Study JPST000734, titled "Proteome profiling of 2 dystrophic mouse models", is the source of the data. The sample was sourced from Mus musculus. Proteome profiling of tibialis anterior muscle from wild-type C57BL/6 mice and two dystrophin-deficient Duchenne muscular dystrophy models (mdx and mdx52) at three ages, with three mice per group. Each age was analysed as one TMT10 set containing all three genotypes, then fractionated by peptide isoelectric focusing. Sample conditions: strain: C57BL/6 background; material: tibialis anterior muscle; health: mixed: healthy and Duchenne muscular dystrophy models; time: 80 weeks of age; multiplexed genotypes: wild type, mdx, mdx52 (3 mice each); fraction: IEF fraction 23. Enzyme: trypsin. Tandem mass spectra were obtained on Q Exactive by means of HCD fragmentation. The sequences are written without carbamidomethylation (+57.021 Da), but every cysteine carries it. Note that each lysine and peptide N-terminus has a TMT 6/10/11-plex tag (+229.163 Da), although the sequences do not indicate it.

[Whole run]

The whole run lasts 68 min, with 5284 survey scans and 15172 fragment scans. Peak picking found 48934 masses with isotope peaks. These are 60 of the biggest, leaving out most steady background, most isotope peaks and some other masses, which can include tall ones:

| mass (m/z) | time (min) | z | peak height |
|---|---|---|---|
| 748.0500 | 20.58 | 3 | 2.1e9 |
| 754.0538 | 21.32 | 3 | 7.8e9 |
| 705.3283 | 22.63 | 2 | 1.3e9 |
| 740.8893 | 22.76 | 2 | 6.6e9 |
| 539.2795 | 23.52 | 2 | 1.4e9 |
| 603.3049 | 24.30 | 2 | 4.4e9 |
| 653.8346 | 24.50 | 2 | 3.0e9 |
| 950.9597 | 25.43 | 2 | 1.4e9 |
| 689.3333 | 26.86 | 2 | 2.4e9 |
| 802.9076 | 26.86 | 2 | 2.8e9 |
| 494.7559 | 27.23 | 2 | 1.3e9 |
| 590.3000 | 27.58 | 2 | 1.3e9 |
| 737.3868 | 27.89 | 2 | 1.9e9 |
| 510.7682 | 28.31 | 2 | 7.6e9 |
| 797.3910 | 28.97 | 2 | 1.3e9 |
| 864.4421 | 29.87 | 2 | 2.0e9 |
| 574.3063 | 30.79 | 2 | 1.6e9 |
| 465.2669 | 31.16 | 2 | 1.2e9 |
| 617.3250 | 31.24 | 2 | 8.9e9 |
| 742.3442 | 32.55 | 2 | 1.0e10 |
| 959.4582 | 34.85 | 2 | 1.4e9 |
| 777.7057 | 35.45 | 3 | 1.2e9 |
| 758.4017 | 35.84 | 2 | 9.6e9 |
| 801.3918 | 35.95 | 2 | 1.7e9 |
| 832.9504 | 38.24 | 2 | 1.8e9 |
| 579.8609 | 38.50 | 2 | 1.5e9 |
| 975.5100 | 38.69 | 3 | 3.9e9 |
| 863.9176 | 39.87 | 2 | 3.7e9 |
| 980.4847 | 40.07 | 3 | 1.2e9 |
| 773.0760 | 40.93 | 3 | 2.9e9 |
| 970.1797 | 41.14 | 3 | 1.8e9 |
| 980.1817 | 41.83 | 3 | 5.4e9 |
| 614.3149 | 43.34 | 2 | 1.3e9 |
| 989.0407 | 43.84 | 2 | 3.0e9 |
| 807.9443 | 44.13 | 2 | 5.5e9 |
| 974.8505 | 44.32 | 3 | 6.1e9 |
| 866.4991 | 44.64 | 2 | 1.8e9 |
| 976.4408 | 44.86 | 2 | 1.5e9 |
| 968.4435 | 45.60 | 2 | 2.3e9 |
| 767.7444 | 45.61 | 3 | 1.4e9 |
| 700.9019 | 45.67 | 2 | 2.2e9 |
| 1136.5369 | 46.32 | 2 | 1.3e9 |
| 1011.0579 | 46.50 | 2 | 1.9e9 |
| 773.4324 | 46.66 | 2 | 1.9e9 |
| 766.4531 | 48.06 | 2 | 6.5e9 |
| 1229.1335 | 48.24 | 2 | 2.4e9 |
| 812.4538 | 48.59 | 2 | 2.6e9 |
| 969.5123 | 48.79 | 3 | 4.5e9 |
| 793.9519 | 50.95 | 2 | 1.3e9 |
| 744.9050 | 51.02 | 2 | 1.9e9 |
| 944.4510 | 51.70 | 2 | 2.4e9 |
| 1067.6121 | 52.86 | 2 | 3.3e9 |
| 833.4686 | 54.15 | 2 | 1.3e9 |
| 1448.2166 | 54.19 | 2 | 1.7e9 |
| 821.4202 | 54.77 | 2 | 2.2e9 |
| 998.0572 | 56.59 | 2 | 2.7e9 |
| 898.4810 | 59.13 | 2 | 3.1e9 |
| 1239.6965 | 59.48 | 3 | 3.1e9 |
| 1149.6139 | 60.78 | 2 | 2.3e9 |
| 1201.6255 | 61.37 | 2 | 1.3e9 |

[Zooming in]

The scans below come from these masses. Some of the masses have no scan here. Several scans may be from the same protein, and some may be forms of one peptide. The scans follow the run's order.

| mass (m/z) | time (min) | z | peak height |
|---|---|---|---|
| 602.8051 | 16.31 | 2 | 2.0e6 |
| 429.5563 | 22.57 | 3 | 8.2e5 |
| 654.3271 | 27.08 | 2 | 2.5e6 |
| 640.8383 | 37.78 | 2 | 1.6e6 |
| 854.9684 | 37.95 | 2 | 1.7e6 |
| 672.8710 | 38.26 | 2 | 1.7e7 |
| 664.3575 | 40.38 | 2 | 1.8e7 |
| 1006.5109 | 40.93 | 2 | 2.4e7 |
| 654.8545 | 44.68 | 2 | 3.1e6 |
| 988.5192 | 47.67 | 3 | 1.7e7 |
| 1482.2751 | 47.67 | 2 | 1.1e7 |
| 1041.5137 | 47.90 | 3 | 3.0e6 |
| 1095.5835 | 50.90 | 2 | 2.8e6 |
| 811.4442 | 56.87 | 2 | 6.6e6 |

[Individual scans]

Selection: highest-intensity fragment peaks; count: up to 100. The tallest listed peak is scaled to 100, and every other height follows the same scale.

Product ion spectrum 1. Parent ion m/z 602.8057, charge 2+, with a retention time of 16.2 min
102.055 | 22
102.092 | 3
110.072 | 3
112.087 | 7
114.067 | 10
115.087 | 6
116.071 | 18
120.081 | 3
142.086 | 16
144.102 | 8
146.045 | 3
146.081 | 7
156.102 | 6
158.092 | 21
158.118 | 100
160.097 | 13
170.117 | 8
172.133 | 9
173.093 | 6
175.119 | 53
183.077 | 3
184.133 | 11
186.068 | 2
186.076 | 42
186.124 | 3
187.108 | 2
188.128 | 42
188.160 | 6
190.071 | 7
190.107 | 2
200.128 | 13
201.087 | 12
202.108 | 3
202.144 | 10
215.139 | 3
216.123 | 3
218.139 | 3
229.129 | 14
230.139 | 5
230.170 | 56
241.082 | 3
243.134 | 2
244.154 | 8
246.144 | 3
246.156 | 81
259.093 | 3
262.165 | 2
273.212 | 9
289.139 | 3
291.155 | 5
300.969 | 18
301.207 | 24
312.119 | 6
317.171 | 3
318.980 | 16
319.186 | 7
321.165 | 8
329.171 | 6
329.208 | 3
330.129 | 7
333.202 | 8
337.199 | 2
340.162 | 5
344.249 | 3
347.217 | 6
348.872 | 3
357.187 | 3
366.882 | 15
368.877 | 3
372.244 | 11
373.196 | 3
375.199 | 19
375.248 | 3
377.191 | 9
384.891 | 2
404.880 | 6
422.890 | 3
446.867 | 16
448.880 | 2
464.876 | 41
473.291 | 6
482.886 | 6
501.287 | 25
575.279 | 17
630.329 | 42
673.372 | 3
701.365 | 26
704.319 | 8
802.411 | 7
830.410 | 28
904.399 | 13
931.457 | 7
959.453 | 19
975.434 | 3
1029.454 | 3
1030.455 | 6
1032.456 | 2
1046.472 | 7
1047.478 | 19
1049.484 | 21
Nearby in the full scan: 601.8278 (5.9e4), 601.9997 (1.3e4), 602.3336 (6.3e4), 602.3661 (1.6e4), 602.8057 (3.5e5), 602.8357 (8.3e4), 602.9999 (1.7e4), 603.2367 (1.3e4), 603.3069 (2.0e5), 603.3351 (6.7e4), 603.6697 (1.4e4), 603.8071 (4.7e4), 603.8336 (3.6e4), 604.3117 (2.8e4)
Explained peaks: 175.119 (y1), 246.156 (y2), 375.199 (y3), 575.279 (y5), 704.319 (y6), 904.399 (y8), 301.207 (b1), 372.244 (b2), 501.287 (b3), 630.329 (b4), 701.365 (b5), 830.410 (b6), 959.453 (b7), 158.092 (y1-NH3), 229.129 (y2-NH3), 357.187 (y3-H2O), 273.212 (a1), 344.249 (a2), 473.291 (a3), 673.372 (a5), 802.411 (a6), 931.457 (a7), 312.119 (int AEE-H2O), 330.129 (int AEE), 102.055 (imm(E)), 112.087 (imm(R-NH3)), 230.170 (cleaved tag)
Shortlist: {"AAEEAEEAR": "high, 99%"}
Protein: Plectin (Plec, Q9QXS1)

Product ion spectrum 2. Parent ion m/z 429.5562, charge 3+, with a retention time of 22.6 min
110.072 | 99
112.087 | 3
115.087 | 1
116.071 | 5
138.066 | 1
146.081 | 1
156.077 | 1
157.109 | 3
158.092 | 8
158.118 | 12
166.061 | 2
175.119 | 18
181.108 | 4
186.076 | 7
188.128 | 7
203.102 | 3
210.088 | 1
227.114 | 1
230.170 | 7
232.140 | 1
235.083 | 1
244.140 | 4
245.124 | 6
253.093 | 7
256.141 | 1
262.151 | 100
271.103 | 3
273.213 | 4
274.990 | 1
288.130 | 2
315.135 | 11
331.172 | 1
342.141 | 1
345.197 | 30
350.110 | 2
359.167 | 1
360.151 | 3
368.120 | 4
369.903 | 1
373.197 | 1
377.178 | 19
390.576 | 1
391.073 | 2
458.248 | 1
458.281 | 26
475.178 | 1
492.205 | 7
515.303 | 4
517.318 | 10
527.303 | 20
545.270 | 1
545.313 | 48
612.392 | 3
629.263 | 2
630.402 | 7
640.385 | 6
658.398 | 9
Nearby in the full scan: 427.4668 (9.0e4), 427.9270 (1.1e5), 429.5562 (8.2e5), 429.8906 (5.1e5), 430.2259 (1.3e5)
Explained peaks: 175.119 (y1), 262.151 (y2), 377.178 (y3), 492.205 (y4), 629.263 (y5), 315.135 (y5^2), 345.197 (b1), 458.281 (b2), 545.313 (b3), 658.398 (b4), 157.109 (y1-H2O), 158.092 (y1-NH3), 244.140 (y2-H2O), 245.124 (y2-NH3), 359.167 (y3-H2O), 360.151 (y3-NH3), 475.178 (y4-NH3), 527.303 (b3-H2O), 640.385 (b4-H2O), 517.318 (a3), 630.402 (a4), 253.093 (int HD), 368.120 (int HDN(deam)), 110.072 (imm(H)), 112.087 (imm(R-NH3)), 230.170 (cleaved tag)
Shortlist: {"DLSIHDN(deam)SR": "high, 99%"}
Protein: Protein unc-45 homolog B (Unc45b, Q8CGY6)

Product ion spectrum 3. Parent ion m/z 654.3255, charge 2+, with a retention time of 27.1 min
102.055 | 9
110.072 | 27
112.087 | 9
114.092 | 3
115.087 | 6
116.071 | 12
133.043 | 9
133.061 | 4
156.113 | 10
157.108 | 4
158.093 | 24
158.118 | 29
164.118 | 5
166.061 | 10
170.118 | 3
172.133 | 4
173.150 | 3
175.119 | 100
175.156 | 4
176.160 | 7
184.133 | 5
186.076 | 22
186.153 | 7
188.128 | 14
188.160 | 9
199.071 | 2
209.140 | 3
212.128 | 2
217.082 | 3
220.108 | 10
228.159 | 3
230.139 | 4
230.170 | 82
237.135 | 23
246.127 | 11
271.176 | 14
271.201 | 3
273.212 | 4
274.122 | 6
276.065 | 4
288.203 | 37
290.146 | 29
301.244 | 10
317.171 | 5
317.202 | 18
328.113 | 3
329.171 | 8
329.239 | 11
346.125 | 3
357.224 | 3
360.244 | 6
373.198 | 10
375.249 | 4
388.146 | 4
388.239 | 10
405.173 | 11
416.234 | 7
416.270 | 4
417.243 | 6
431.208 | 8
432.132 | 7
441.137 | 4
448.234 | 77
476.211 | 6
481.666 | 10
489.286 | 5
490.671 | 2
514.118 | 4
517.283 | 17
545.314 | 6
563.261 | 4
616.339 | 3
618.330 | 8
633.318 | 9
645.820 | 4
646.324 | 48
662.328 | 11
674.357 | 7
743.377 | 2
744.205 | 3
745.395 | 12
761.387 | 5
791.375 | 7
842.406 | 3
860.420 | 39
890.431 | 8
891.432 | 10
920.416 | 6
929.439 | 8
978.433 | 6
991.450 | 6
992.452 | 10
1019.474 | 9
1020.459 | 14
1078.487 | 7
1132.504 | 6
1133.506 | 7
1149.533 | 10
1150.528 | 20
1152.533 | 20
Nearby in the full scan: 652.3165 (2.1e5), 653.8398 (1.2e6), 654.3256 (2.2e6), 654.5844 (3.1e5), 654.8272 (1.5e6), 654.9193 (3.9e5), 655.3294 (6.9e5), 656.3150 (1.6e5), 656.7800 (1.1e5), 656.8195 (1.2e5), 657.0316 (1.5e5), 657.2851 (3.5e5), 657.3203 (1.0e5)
Explained peaks: 175.119 (y1), 288.203 (y2), 448.234 (y3), 563.261 (y4), 662.328 (y5), 791.375 (y6), 920.416 (y7), 991.450 (y8), 317.202 (b1), 388.239 (b2), 517.283 (b3), 646.324 (b4), 745.395 (b5), 860.420 (b6), 1020.459 (b7), 157.108 (y1-H2O), 158.093 (y1-NH3), 271.176 (y2-NH3), 431.208 (y3-NH3), 842.406 (b6-H2O), 360.244 (a2), 489.286 (a3), 618.330 (a4), 992.452 (a7), 246.127 (int CL-CO), 274.122 (int CL), 276.065 (int DC), 102.055 (imm(E)), 112.087 (imm(R-NH3)), 133.043 (imm(C(cam))), 230.170 (cleaved tag)
Shortlist: {"SAEEVDCLR": "high, 99%"}
Protein: A kinase anchor protein 11 (Akap11, E9Q777)
Likely co-fragmented peptide: VSEESEELR, charge 2, m/z 653.84; its peaks: 416.270 (b2), 417.243 (y3), 545.314 (b3), 633.318 (y5), 674.357 (b4), 761.387 (b5), 890.431 (b6), 978.433 (y8), 1019.474 (b7)

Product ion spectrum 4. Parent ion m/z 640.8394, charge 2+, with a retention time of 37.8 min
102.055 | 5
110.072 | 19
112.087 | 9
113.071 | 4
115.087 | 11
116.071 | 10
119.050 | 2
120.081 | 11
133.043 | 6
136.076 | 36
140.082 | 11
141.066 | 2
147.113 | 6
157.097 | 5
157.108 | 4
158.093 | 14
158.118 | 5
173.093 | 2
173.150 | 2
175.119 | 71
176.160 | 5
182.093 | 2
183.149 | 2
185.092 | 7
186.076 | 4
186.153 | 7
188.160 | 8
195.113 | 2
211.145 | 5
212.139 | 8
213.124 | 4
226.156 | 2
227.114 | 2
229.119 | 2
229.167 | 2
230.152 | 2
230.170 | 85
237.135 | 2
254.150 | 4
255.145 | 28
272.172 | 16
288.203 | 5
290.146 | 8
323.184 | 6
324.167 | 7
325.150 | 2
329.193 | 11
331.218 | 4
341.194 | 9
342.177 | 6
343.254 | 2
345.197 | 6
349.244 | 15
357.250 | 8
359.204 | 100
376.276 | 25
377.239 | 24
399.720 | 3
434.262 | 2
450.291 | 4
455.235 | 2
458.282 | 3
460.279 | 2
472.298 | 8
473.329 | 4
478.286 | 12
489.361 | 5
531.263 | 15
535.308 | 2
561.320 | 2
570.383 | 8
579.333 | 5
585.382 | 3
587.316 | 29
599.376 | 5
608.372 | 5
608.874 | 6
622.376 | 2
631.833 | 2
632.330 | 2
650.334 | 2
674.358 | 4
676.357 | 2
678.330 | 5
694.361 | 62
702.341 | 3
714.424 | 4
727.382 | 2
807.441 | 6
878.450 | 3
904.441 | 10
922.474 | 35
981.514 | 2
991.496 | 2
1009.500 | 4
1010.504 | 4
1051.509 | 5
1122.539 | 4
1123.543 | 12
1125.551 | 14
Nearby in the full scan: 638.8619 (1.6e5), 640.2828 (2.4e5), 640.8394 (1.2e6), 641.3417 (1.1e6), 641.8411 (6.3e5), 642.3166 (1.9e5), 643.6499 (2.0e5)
Explained peaks: 175.119 (y1), 272.172 (y2), 359.204 (y3), 587.316 (y5), 702.341 (y6), 904.441 (y8), 377.239 (b1), 478.286 (b2), 579.333 (b3), 694.361 (b4), 807.441 (b5), 922.474 (b6), 1009.500 (b7), 157.108 (y1-H2O), 158.093 (y1-NH3), 255.145 (y2-NH3), 341.194 (y3-H2O), 342.177 (y3-NH3), 460.279 (b2-H2O), 561.320 (b3-H2O), 676.357 (b4-H2O), 991.496 (b7-H2O), 349.244 (a1), 450.291 (a2), 981.514 (a7), 631.833 (parent-H2O^2), 632.330 (parent-NH3^2), 157.097 (int SP-CO), 185.092 (int SP), 229.119 (int DL), 112.087 (imm(R-NH3)), 120.081 (imm(F)), 230.170 (cleaved tag), 1010.504 (b7 M+1)
Shortlist: {"FTTDLDSPR": "high, 99%"}
Protein: Tenascin (Tnc, Q80YX1)

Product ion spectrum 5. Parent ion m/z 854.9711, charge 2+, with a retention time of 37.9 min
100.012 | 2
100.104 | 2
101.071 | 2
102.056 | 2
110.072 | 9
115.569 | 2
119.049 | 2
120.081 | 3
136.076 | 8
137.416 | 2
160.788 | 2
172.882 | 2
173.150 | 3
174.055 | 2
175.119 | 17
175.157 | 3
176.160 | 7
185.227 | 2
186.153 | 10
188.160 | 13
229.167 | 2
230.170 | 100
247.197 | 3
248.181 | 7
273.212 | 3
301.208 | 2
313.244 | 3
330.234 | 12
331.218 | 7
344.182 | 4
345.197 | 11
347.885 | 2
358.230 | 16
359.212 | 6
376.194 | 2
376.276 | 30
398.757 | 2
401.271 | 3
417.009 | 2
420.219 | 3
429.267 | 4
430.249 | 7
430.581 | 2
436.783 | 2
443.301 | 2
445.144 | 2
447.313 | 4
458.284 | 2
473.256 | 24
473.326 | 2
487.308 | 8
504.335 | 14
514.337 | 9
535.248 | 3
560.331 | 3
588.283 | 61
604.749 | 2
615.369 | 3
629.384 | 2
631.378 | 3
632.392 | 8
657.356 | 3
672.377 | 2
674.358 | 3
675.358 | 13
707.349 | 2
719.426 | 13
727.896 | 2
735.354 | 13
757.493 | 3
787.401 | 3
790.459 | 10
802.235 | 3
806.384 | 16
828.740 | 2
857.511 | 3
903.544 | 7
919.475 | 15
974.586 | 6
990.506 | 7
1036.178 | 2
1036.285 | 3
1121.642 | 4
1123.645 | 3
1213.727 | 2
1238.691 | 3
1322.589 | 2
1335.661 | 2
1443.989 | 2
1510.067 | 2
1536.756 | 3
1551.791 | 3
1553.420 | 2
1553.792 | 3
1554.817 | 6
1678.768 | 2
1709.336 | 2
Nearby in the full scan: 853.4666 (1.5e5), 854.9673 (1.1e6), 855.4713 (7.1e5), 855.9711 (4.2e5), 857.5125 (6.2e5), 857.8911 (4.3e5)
Explained peaks: 376.276 (y1), 504.335 (y2), 632.392 (y3), 719.426 (y4), 790.459 (y5), 903.544 (y6), 974.586 (y7), 1121.642 (y8), 358.230 (b1), 473.256 (b2), 588.283 (b3), 735.354 (b4), 806.384 (b5), 919.475 (b6), 990.506 (b7), 487.308 (y2-NH3), 615.369 (y3-NH3), 330.234 (a1), 101.071 (imm(Q)), 120.081 (imm(F)), 230.170 (cleaved tag)
Shortlist: {"QDDFALASQQK": "high, 99%"}
Protein: 3-ketoacyl-CoA thiolase A, peroxisomal (Acaa1a, Q921H8)

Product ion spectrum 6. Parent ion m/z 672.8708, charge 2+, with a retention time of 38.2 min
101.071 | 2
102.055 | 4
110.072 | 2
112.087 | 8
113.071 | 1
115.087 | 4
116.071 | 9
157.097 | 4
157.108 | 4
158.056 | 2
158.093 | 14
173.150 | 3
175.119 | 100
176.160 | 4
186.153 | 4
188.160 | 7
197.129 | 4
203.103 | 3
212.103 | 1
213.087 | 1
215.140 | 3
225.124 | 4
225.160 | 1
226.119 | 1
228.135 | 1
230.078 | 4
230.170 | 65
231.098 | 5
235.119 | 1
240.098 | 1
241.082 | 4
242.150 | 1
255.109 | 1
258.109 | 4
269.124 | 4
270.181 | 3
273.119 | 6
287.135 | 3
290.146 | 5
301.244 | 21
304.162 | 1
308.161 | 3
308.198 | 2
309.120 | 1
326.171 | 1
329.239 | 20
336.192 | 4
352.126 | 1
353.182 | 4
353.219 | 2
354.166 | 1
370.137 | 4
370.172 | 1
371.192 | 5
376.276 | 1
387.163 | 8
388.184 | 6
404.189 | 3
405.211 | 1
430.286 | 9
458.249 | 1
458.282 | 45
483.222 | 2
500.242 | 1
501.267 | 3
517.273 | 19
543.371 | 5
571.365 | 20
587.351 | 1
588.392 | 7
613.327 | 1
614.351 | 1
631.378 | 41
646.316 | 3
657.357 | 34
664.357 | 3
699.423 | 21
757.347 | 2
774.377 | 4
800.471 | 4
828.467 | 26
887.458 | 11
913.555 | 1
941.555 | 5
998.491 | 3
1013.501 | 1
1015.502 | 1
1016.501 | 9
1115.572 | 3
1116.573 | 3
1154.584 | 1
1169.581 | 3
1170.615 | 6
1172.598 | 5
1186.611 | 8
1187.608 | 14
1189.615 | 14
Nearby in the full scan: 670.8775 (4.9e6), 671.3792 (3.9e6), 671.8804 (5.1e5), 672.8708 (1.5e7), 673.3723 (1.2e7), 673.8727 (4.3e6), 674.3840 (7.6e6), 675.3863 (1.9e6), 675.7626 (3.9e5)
Explained peaks: 175.119 (y1), 290.146 (y2), 404.189 (y3), 517.273 (y4), 646.316 (y5), 774.377 (y6), 887.458 (y7), 1016.501 (y8), 329.239 (b1), 458.282 (b2), 571.365 (b3), 699.423 (b4), 828.467 (b5), 941.555 (b6), 1170.615 (b8), 157.108 (y1-H2O), 158.093 (y1-NH3), 273.119 (y2-NH3), 387.163 (y3-NH3), 500.242 (y4-NH3), 757.347 (y6-NH3), 998.491 (y8-H2O), 301.244 (a1), 430.286 (a2), 543.371 (a3), 800.471 (a5), 913.555 (a6), 664.357 (parent-NH3^2), 228.135 (int LN), 230.078 (int ND), 240.098 (int QE-H2O), 242.150 (int LQ), 258.109 (int QE), 353.182 (int ELQ-H2O), 371.192 (int ELQ), 101.071 (imm(Q)), 102.055 (imm(E)), 112.087 (imm(R-NH3)), 230.170 (cleaved tag)
Shortlist: {"VELQELNDR": "high, 99%"}
Protein: Desmin (Des, P31001) (or a close relative)

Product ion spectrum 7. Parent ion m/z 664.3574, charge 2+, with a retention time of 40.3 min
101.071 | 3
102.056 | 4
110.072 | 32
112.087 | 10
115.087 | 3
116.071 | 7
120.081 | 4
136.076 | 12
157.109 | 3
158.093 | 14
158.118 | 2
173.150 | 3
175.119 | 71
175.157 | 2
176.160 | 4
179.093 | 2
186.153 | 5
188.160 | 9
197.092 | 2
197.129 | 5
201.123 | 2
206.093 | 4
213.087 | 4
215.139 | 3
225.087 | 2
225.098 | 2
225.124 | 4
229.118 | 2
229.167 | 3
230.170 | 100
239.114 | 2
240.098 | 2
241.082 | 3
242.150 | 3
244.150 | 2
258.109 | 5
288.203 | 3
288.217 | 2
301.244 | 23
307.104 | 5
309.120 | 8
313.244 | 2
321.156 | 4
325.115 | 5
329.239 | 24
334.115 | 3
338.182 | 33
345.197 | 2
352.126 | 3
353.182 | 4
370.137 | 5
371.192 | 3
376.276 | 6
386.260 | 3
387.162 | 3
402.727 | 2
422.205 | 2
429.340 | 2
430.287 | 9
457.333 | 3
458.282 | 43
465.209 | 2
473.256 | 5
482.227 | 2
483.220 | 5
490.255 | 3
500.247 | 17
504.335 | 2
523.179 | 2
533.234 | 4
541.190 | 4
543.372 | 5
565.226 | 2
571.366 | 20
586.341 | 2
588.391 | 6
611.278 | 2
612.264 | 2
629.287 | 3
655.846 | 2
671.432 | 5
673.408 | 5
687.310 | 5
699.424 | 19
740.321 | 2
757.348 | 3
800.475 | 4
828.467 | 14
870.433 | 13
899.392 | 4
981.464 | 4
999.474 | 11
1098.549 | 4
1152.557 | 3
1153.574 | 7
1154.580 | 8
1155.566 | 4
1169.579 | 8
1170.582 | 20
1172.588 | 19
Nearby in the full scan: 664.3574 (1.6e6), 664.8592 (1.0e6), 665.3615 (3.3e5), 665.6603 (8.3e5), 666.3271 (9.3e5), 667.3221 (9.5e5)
Relative to scan 6, the neutral mass is about 17.03 Da lighter. Recurring here: that scan's b1, b2, b3, b4, b5 and y1. Moved by the same mass: that scan's y3 to 387.162, y4 to 500.247, y5 to 629.287, y6 to 757.348, y7 to 870.433.
Explained peaks: 175.119 (y1), 387.162 (y3), 500.247 (y4), 629.287 (y5), 757.348 (y6), 870.433 (y7), 999.474 (y8), 329.239 (b1), 458.282 (b2), 571.366 (b3), 699.424 (b4), 828.467 (b5), 157.109 (y1-H2O), 158.093 (y1-NH3), 370.137 (y3-NH3), 483.220 (y4-NH3), 611.278 (y5-H2O), 612.264 (y5-NH3), 740.321 (y6-NH3), 981.464 (y8-H2O), 301.244 (a1), 430.287 (a2), 543.372 (a3), 671.432 (a4), 800.475 (a5), 655.846 (parent-NH3^2), 240.098 (int QE-H2O), 242.150 (int LQ), 258.109 (int QE), 353.182 (int ELQ-H2O), 371.192 (int ELQ), 101.071 (imm(Q)), 102.056 (imm(E)), 112.087 (imm(R-NH3)), 230.170 (cleaved tag)
Shortlist: {"VELQELN(-nh3)DR": "medium, 75%"}
Protein: Desmin (Des, P31001) (or a close relative), if the peptide is right

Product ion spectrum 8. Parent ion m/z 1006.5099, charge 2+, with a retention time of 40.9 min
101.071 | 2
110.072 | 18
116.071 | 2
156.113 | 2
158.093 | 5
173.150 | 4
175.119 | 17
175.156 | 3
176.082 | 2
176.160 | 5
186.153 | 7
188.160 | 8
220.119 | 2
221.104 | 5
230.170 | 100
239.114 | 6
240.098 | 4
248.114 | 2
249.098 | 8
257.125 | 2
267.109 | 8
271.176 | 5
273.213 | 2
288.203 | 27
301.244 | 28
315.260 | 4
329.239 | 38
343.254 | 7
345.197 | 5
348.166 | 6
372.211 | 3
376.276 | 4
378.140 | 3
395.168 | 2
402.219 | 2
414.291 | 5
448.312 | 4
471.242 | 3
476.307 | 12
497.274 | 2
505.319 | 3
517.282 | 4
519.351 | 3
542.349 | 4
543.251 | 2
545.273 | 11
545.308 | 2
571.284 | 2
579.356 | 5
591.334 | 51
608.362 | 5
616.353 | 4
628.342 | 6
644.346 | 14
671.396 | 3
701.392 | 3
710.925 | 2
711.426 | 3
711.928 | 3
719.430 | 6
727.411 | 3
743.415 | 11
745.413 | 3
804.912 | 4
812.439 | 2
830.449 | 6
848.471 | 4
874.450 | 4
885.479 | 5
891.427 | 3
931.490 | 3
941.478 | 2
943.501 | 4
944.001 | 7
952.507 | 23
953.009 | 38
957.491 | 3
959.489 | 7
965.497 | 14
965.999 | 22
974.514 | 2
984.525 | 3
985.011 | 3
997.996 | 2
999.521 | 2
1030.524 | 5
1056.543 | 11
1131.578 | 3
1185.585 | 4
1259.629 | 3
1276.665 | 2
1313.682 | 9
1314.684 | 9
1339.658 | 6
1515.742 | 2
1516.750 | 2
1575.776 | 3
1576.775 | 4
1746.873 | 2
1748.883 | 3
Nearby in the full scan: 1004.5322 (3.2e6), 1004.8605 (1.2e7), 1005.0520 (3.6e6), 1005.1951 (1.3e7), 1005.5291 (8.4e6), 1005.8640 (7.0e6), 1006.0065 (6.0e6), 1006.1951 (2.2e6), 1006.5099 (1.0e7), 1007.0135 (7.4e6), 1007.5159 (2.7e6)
Explained peaks: 497.274 (y4), 345.197 (b1), 402.219 (b2), 545.273 (b3), 644.346 (b4), 743.415 (b5), 830.449 (b6), 959.489 (b7), 1030.524 (b8), 1131.578 (b9), 1259.629 (b10), 1515.742 (b12), 891.427 (b14^2), 812.439 (b6-H2O), 941.478 (b7-H2O), 517.282 (a3), 616.353 (a4), 931.490 (a7), 997.996 (parent-NH3^2), 101.071 (imm(Q)), 110.072 (imm(H)), 230.170 (cleaved tag), 1516.750 (b12 M+1)
Shortlist: {"DGE(me)VVSEATQQQHEVL": "low, 40%"}
Protein: Desmin (Des, P31001), if the peptide is right

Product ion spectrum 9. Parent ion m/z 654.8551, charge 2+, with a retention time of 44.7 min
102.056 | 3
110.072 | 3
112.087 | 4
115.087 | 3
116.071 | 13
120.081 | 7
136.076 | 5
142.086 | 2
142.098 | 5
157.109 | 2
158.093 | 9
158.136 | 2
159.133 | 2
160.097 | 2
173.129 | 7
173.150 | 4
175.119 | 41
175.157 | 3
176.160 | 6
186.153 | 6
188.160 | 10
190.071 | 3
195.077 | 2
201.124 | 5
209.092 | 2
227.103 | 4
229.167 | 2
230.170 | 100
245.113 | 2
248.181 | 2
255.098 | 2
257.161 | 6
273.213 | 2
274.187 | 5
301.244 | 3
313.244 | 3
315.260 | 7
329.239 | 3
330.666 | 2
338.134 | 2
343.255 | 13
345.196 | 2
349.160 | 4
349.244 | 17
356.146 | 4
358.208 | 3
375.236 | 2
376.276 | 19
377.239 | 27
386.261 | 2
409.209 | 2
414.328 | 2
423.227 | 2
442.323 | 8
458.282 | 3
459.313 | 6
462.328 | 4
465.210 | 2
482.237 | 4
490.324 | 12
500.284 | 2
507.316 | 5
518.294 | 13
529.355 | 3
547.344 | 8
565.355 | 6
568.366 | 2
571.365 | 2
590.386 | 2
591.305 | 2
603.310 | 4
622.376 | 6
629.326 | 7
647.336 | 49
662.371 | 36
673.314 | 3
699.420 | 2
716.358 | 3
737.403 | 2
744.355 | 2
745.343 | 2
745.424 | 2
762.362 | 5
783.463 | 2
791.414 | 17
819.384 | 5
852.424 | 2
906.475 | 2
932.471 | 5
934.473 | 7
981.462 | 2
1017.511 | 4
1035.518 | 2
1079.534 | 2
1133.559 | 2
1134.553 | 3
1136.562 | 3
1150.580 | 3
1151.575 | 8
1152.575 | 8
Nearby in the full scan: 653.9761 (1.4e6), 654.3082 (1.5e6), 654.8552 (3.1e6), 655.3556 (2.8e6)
Explained peaks: 175.119 (y1), 274.187 (y2), 375.236 (y3), 518.294 (y4), 647.336 (y5), 762.362 (y6), 819.384 (y7), 932.471 (y8), 377.239 (b1), 490.324 (b2), 547.344 (b3), 662.371 (b4), 791.414 (b5), 934.473 (b6), 1035.518 (b7), 157.109 (y1-H2O), 158.093 (y1-NH3), 257.161 (y2-NH3), 358.208 (y3-NH3), 500.284 (y4-H2O), 629.326 (y5-H2O), 744.355 (y6-H2O), 745.343 (y6-NH3), 1017.511 (b7-H2O), 349.244 (a1), 462.328 (a2), 906.475 (a6), 173.129 (int TV-CO), 201.124 (int TV), 227.103 (int E(me)T-H2O), 245.113 (int E(me)T), 102.056 (imm(E)), 112.087 (imm(R-NH3)), 120.081 (imm(F)), 230.170 (cleaved tag)
Shortlist: {"FLGDEE(me)TVR": "fairly high, 90%"}
Protein: Phosphoglycerate mutase 2 (Pgam2, O70250) (or a close relative)

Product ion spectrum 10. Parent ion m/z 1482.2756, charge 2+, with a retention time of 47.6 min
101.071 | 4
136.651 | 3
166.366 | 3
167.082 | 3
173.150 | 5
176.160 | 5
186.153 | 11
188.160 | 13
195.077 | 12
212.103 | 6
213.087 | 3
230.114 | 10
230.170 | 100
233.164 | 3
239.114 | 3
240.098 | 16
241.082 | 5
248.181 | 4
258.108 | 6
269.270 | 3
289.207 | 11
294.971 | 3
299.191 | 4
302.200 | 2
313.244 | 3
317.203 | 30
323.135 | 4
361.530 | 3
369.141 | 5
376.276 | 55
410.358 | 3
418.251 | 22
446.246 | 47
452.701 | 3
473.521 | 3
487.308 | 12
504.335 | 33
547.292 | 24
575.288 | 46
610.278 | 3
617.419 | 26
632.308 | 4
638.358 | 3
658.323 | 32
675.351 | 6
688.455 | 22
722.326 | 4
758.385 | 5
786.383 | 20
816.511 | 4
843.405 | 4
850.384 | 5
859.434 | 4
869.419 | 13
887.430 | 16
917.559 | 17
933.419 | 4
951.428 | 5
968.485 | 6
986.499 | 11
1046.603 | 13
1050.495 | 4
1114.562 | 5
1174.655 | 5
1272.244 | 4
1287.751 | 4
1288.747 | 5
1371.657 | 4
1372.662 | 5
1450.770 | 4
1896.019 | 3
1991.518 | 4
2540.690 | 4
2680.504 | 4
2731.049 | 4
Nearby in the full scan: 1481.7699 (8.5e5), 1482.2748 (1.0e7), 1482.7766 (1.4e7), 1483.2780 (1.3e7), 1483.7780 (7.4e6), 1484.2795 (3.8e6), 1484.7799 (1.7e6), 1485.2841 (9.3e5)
Explained peaks: 376.276 (y1), 504.335 (y2), 617.419 (y3), 688.455 (y4), 816.511 (y5), 917.559 (y6), 1046.603 (y7), 1174.655 (y8), 1287.751 (y9), 317.203 (b1), 446.246 (b2), 575.288 (b3), 722.326 (b4), 850.384 (b5), 951.428 (b6), 1050.495 (b7), 487.308 (y2-NH3), 1896.019 (y14-H2O), 658.323 (b4-CH4SO), 786.383 (b5-CH4SO), 887.430 (b6-CH4SO), 933.419 (b6-H2O), 986.499 (b7-CH4SO), 1114.562 (b8-CH4SO), 1371.657 (b10-CH4SO), 289.207 (a1), 418.251 (a2), 547.292 (a3), 212.103 (int QT-H2O), 230.114 (int QT), 240.098 (int QE-H2O), 258.108 (int QE), 101.071 (imm(Q)), 230.170 (cleaved tag), 1288.747 (y9 M+1), 1372.662 (b10-CH4SO M+1)
Shortlist: {"SEEM(ox)QTVQQEQILQETQALQK": "high, 99%"}
Protein: Plectin (Plec, Q9QXS1)

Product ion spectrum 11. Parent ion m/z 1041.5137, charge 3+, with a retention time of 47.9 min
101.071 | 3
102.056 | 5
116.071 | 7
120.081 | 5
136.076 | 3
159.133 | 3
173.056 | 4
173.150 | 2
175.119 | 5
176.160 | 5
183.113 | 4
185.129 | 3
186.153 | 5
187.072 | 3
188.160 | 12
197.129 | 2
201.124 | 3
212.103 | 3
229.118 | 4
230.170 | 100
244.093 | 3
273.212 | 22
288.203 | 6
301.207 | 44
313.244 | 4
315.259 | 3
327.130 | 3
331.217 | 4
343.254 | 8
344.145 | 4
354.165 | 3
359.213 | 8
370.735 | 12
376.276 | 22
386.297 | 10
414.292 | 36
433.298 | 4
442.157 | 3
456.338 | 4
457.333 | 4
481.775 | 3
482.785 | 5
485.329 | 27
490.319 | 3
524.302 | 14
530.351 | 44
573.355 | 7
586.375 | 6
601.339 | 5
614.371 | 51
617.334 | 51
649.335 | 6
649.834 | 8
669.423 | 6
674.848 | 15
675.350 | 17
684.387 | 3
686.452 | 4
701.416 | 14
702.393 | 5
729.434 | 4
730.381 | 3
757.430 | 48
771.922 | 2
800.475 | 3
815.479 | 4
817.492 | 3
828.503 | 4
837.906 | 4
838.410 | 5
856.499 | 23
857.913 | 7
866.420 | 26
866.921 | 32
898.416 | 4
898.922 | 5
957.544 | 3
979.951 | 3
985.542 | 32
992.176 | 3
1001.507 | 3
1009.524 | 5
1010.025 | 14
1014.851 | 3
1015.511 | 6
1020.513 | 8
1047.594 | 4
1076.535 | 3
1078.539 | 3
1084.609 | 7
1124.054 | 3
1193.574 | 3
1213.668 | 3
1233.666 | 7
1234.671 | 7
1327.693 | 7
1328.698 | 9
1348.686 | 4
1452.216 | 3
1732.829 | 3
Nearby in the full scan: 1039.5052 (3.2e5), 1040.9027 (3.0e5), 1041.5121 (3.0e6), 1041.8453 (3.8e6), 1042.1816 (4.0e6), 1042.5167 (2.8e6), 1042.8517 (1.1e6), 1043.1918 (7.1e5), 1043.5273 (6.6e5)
Explained peaks: 376.276 (y1), 433.298 (y2), 530.351 (y3), 686.452 (y4), 817.492 (y5), 482.785 (y6^2), 649.335 (y9^2), 898.416 (y14^2), 301.207 (b1), 414.292 (b2), 485.329 (b3), 614.371 (b4), 757.430 (b5), 856.499 (b6), 985.542 (b7), 1084.609 (b8), 1327.693 (b10), 669.423 (y4-NH3), 1047.594 (y7-CH4SO), 1233.666 (y9-CH4SO), 617.334 (y9-CH4SO^2), 1348.686 (y10-CH4SO), 866.420 (y14-CH4SO^2), 273.212 (a1), 386.297 (a2), 457.333 (a3), 586.375 (a4), 729.434 (a5), 828.503 (a6), 957.544 (a7), 173.056 (int DG), 185.129 (int LA), 187.072 (int GE), 201.124 (int VE-CO), 212.103 (int PN), 229.118 (int VE), 244.093 (int QD), 327.130 (int PND), 344.145 (int AEE(me)), 442.157 (int PNDD), 101.071 (imm(Q)), 102.056 (imm(E)), 120.081 (imm(F)), 230.170 (cleaved tag), 649.834 (y9^2 M+1), 866.921 (y14-CH4SO^2 M+1), 898.922 (y14^2 M+1), 1234.671 (y9-CH4SO M+1), 1328.698 (b10 M+1)
Shortlist: {"ALAEE(me)VEVQDGPNDDGEM(ox)FMRPGK": "fairly high, 90%"}
Protein: Cytochrome c1, heme protein, mitochondrial (Cyc1, Q9D0M3)

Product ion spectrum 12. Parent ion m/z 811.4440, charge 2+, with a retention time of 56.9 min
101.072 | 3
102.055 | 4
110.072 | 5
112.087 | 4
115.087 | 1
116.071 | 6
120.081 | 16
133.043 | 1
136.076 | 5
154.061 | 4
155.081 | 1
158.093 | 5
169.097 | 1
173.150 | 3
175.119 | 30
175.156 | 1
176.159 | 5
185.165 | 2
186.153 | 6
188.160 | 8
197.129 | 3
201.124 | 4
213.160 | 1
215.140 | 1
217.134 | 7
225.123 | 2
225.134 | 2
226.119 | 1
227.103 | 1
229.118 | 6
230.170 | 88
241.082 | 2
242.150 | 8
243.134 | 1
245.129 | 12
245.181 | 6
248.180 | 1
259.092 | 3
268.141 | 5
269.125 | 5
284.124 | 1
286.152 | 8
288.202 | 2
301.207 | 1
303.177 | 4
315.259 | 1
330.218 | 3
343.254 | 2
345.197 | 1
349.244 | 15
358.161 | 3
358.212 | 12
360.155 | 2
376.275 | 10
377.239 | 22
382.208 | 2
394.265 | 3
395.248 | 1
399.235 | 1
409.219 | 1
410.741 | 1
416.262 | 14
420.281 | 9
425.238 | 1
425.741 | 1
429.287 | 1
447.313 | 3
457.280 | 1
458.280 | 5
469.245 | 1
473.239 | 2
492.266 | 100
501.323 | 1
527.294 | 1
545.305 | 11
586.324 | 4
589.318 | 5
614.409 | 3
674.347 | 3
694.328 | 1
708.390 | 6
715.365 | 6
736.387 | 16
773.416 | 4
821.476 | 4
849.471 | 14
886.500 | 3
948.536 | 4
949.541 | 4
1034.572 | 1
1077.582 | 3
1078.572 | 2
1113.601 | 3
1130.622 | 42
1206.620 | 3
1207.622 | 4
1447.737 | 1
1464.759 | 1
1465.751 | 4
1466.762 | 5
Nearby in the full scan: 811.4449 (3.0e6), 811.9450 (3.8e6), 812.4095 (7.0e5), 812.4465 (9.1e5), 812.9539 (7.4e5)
Explained peaks: 175.119 (y1), 303.177 (y2), 416.262 (y3), 545.305 (y4), 674.347 (y5), 773.416 (y6), 886.500 (y7), 1130.622 (y9), 377.239 (b1), 492.266 (b2), 589.318 (b3), 736.387 (b4), 849.471 (b5), 948.536 (b6), 1077.582 (b7), 1206.620 (b8), 158.093 (y1-NH3), 286.152 (y2-NH3), 399.235 (y3-NH3), 527.294 (y4-H2O), 1113.601 (y9-NH3), 349.244 (a1), 708.390 (a4), 821.476 (a5), 185.165 (int IV-CO), 201.124 (int VE-CO), 213.160 (int IV), 215.140 (int EI-CO), 217.134 (int PF-CO), 225.123 (int EI-H2O), 229.118 (int VE), 241.082 (int EE-H2O), 242.150 (int IQ), 243.134 (int EI), 245.129 (int PF), 259.092 (int EE), 358.161 (int VEE), 358.212 (int PFI), 360.155 (int DPF), 457.280 (int PFIV), 473.239 (int DPFI), 586.324 (int PFIVE), 715.365 (int PFIVEE), 101.072 (imm(Q)), 102.055 (imm(E)), 112.087 (imm(R-NH3)), 120.081 (imm(F)), 230.170 (cleaved tag), 949.541 (b6 M+1), 1207.622 (b8 M+1)
Shortlist: {"FDPFIVEEIQR": "high, 99%"}
Protein: Sorting nexin-14 (Snx14, Q8BHY8)

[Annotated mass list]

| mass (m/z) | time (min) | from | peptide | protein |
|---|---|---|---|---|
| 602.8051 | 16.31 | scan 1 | AAEEAEEAR | Plec |
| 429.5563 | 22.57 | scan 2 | DLSIHDN(deam)SR | Unc45b |
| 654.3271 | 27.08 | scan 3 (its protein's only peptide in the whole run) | SAEEVDCLR | Akap11 (rests on one peptide) |
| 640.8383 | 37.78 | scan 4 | FTTDLDSPR | Tnc |
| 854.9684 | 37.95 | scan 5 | QDDFALASQQK | Acaa1a |
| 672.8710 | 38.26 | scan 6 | VELQELNDR | Des (or a close relative) |
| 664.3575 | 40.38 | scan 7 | VELQELN(-nh3)DR (uncertain) | Des (or a close relative), if the peptide is right |
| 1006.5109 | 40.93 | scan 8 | DGE(me)VVSEATQQQHEVL (only a guess) | Des, if the peptide is right |
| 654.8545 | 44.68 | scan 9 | FLGDEE(me)TVR | Pgam2 (or a close relative) |
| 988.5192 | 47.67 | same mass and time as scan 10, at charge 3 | SEEM(ox)QTVQQEQILQETQALQK | Plec |
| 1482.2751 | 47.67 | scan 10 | SEEM(ox)QTVQQEQILQETQALQK | Plec |
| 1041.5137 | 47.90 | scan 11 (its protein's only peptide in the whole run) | ALAEE(me)VEVQDGPNDDGEM(ox)FMRPGK | Cyc1 (rests on one peptide) |
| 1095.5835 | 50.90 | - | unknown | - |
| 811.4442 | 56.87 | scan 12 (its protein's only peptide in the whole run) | FDPFIVEEIQR | Snx14 (rests on one peptide) |

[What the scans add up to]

- Scans 1 and 10: 2 peptides of Plectin (Plec, Q9QXS1). These scans cover residues 2234-2242 and 2618-2638 of its 4691 residues.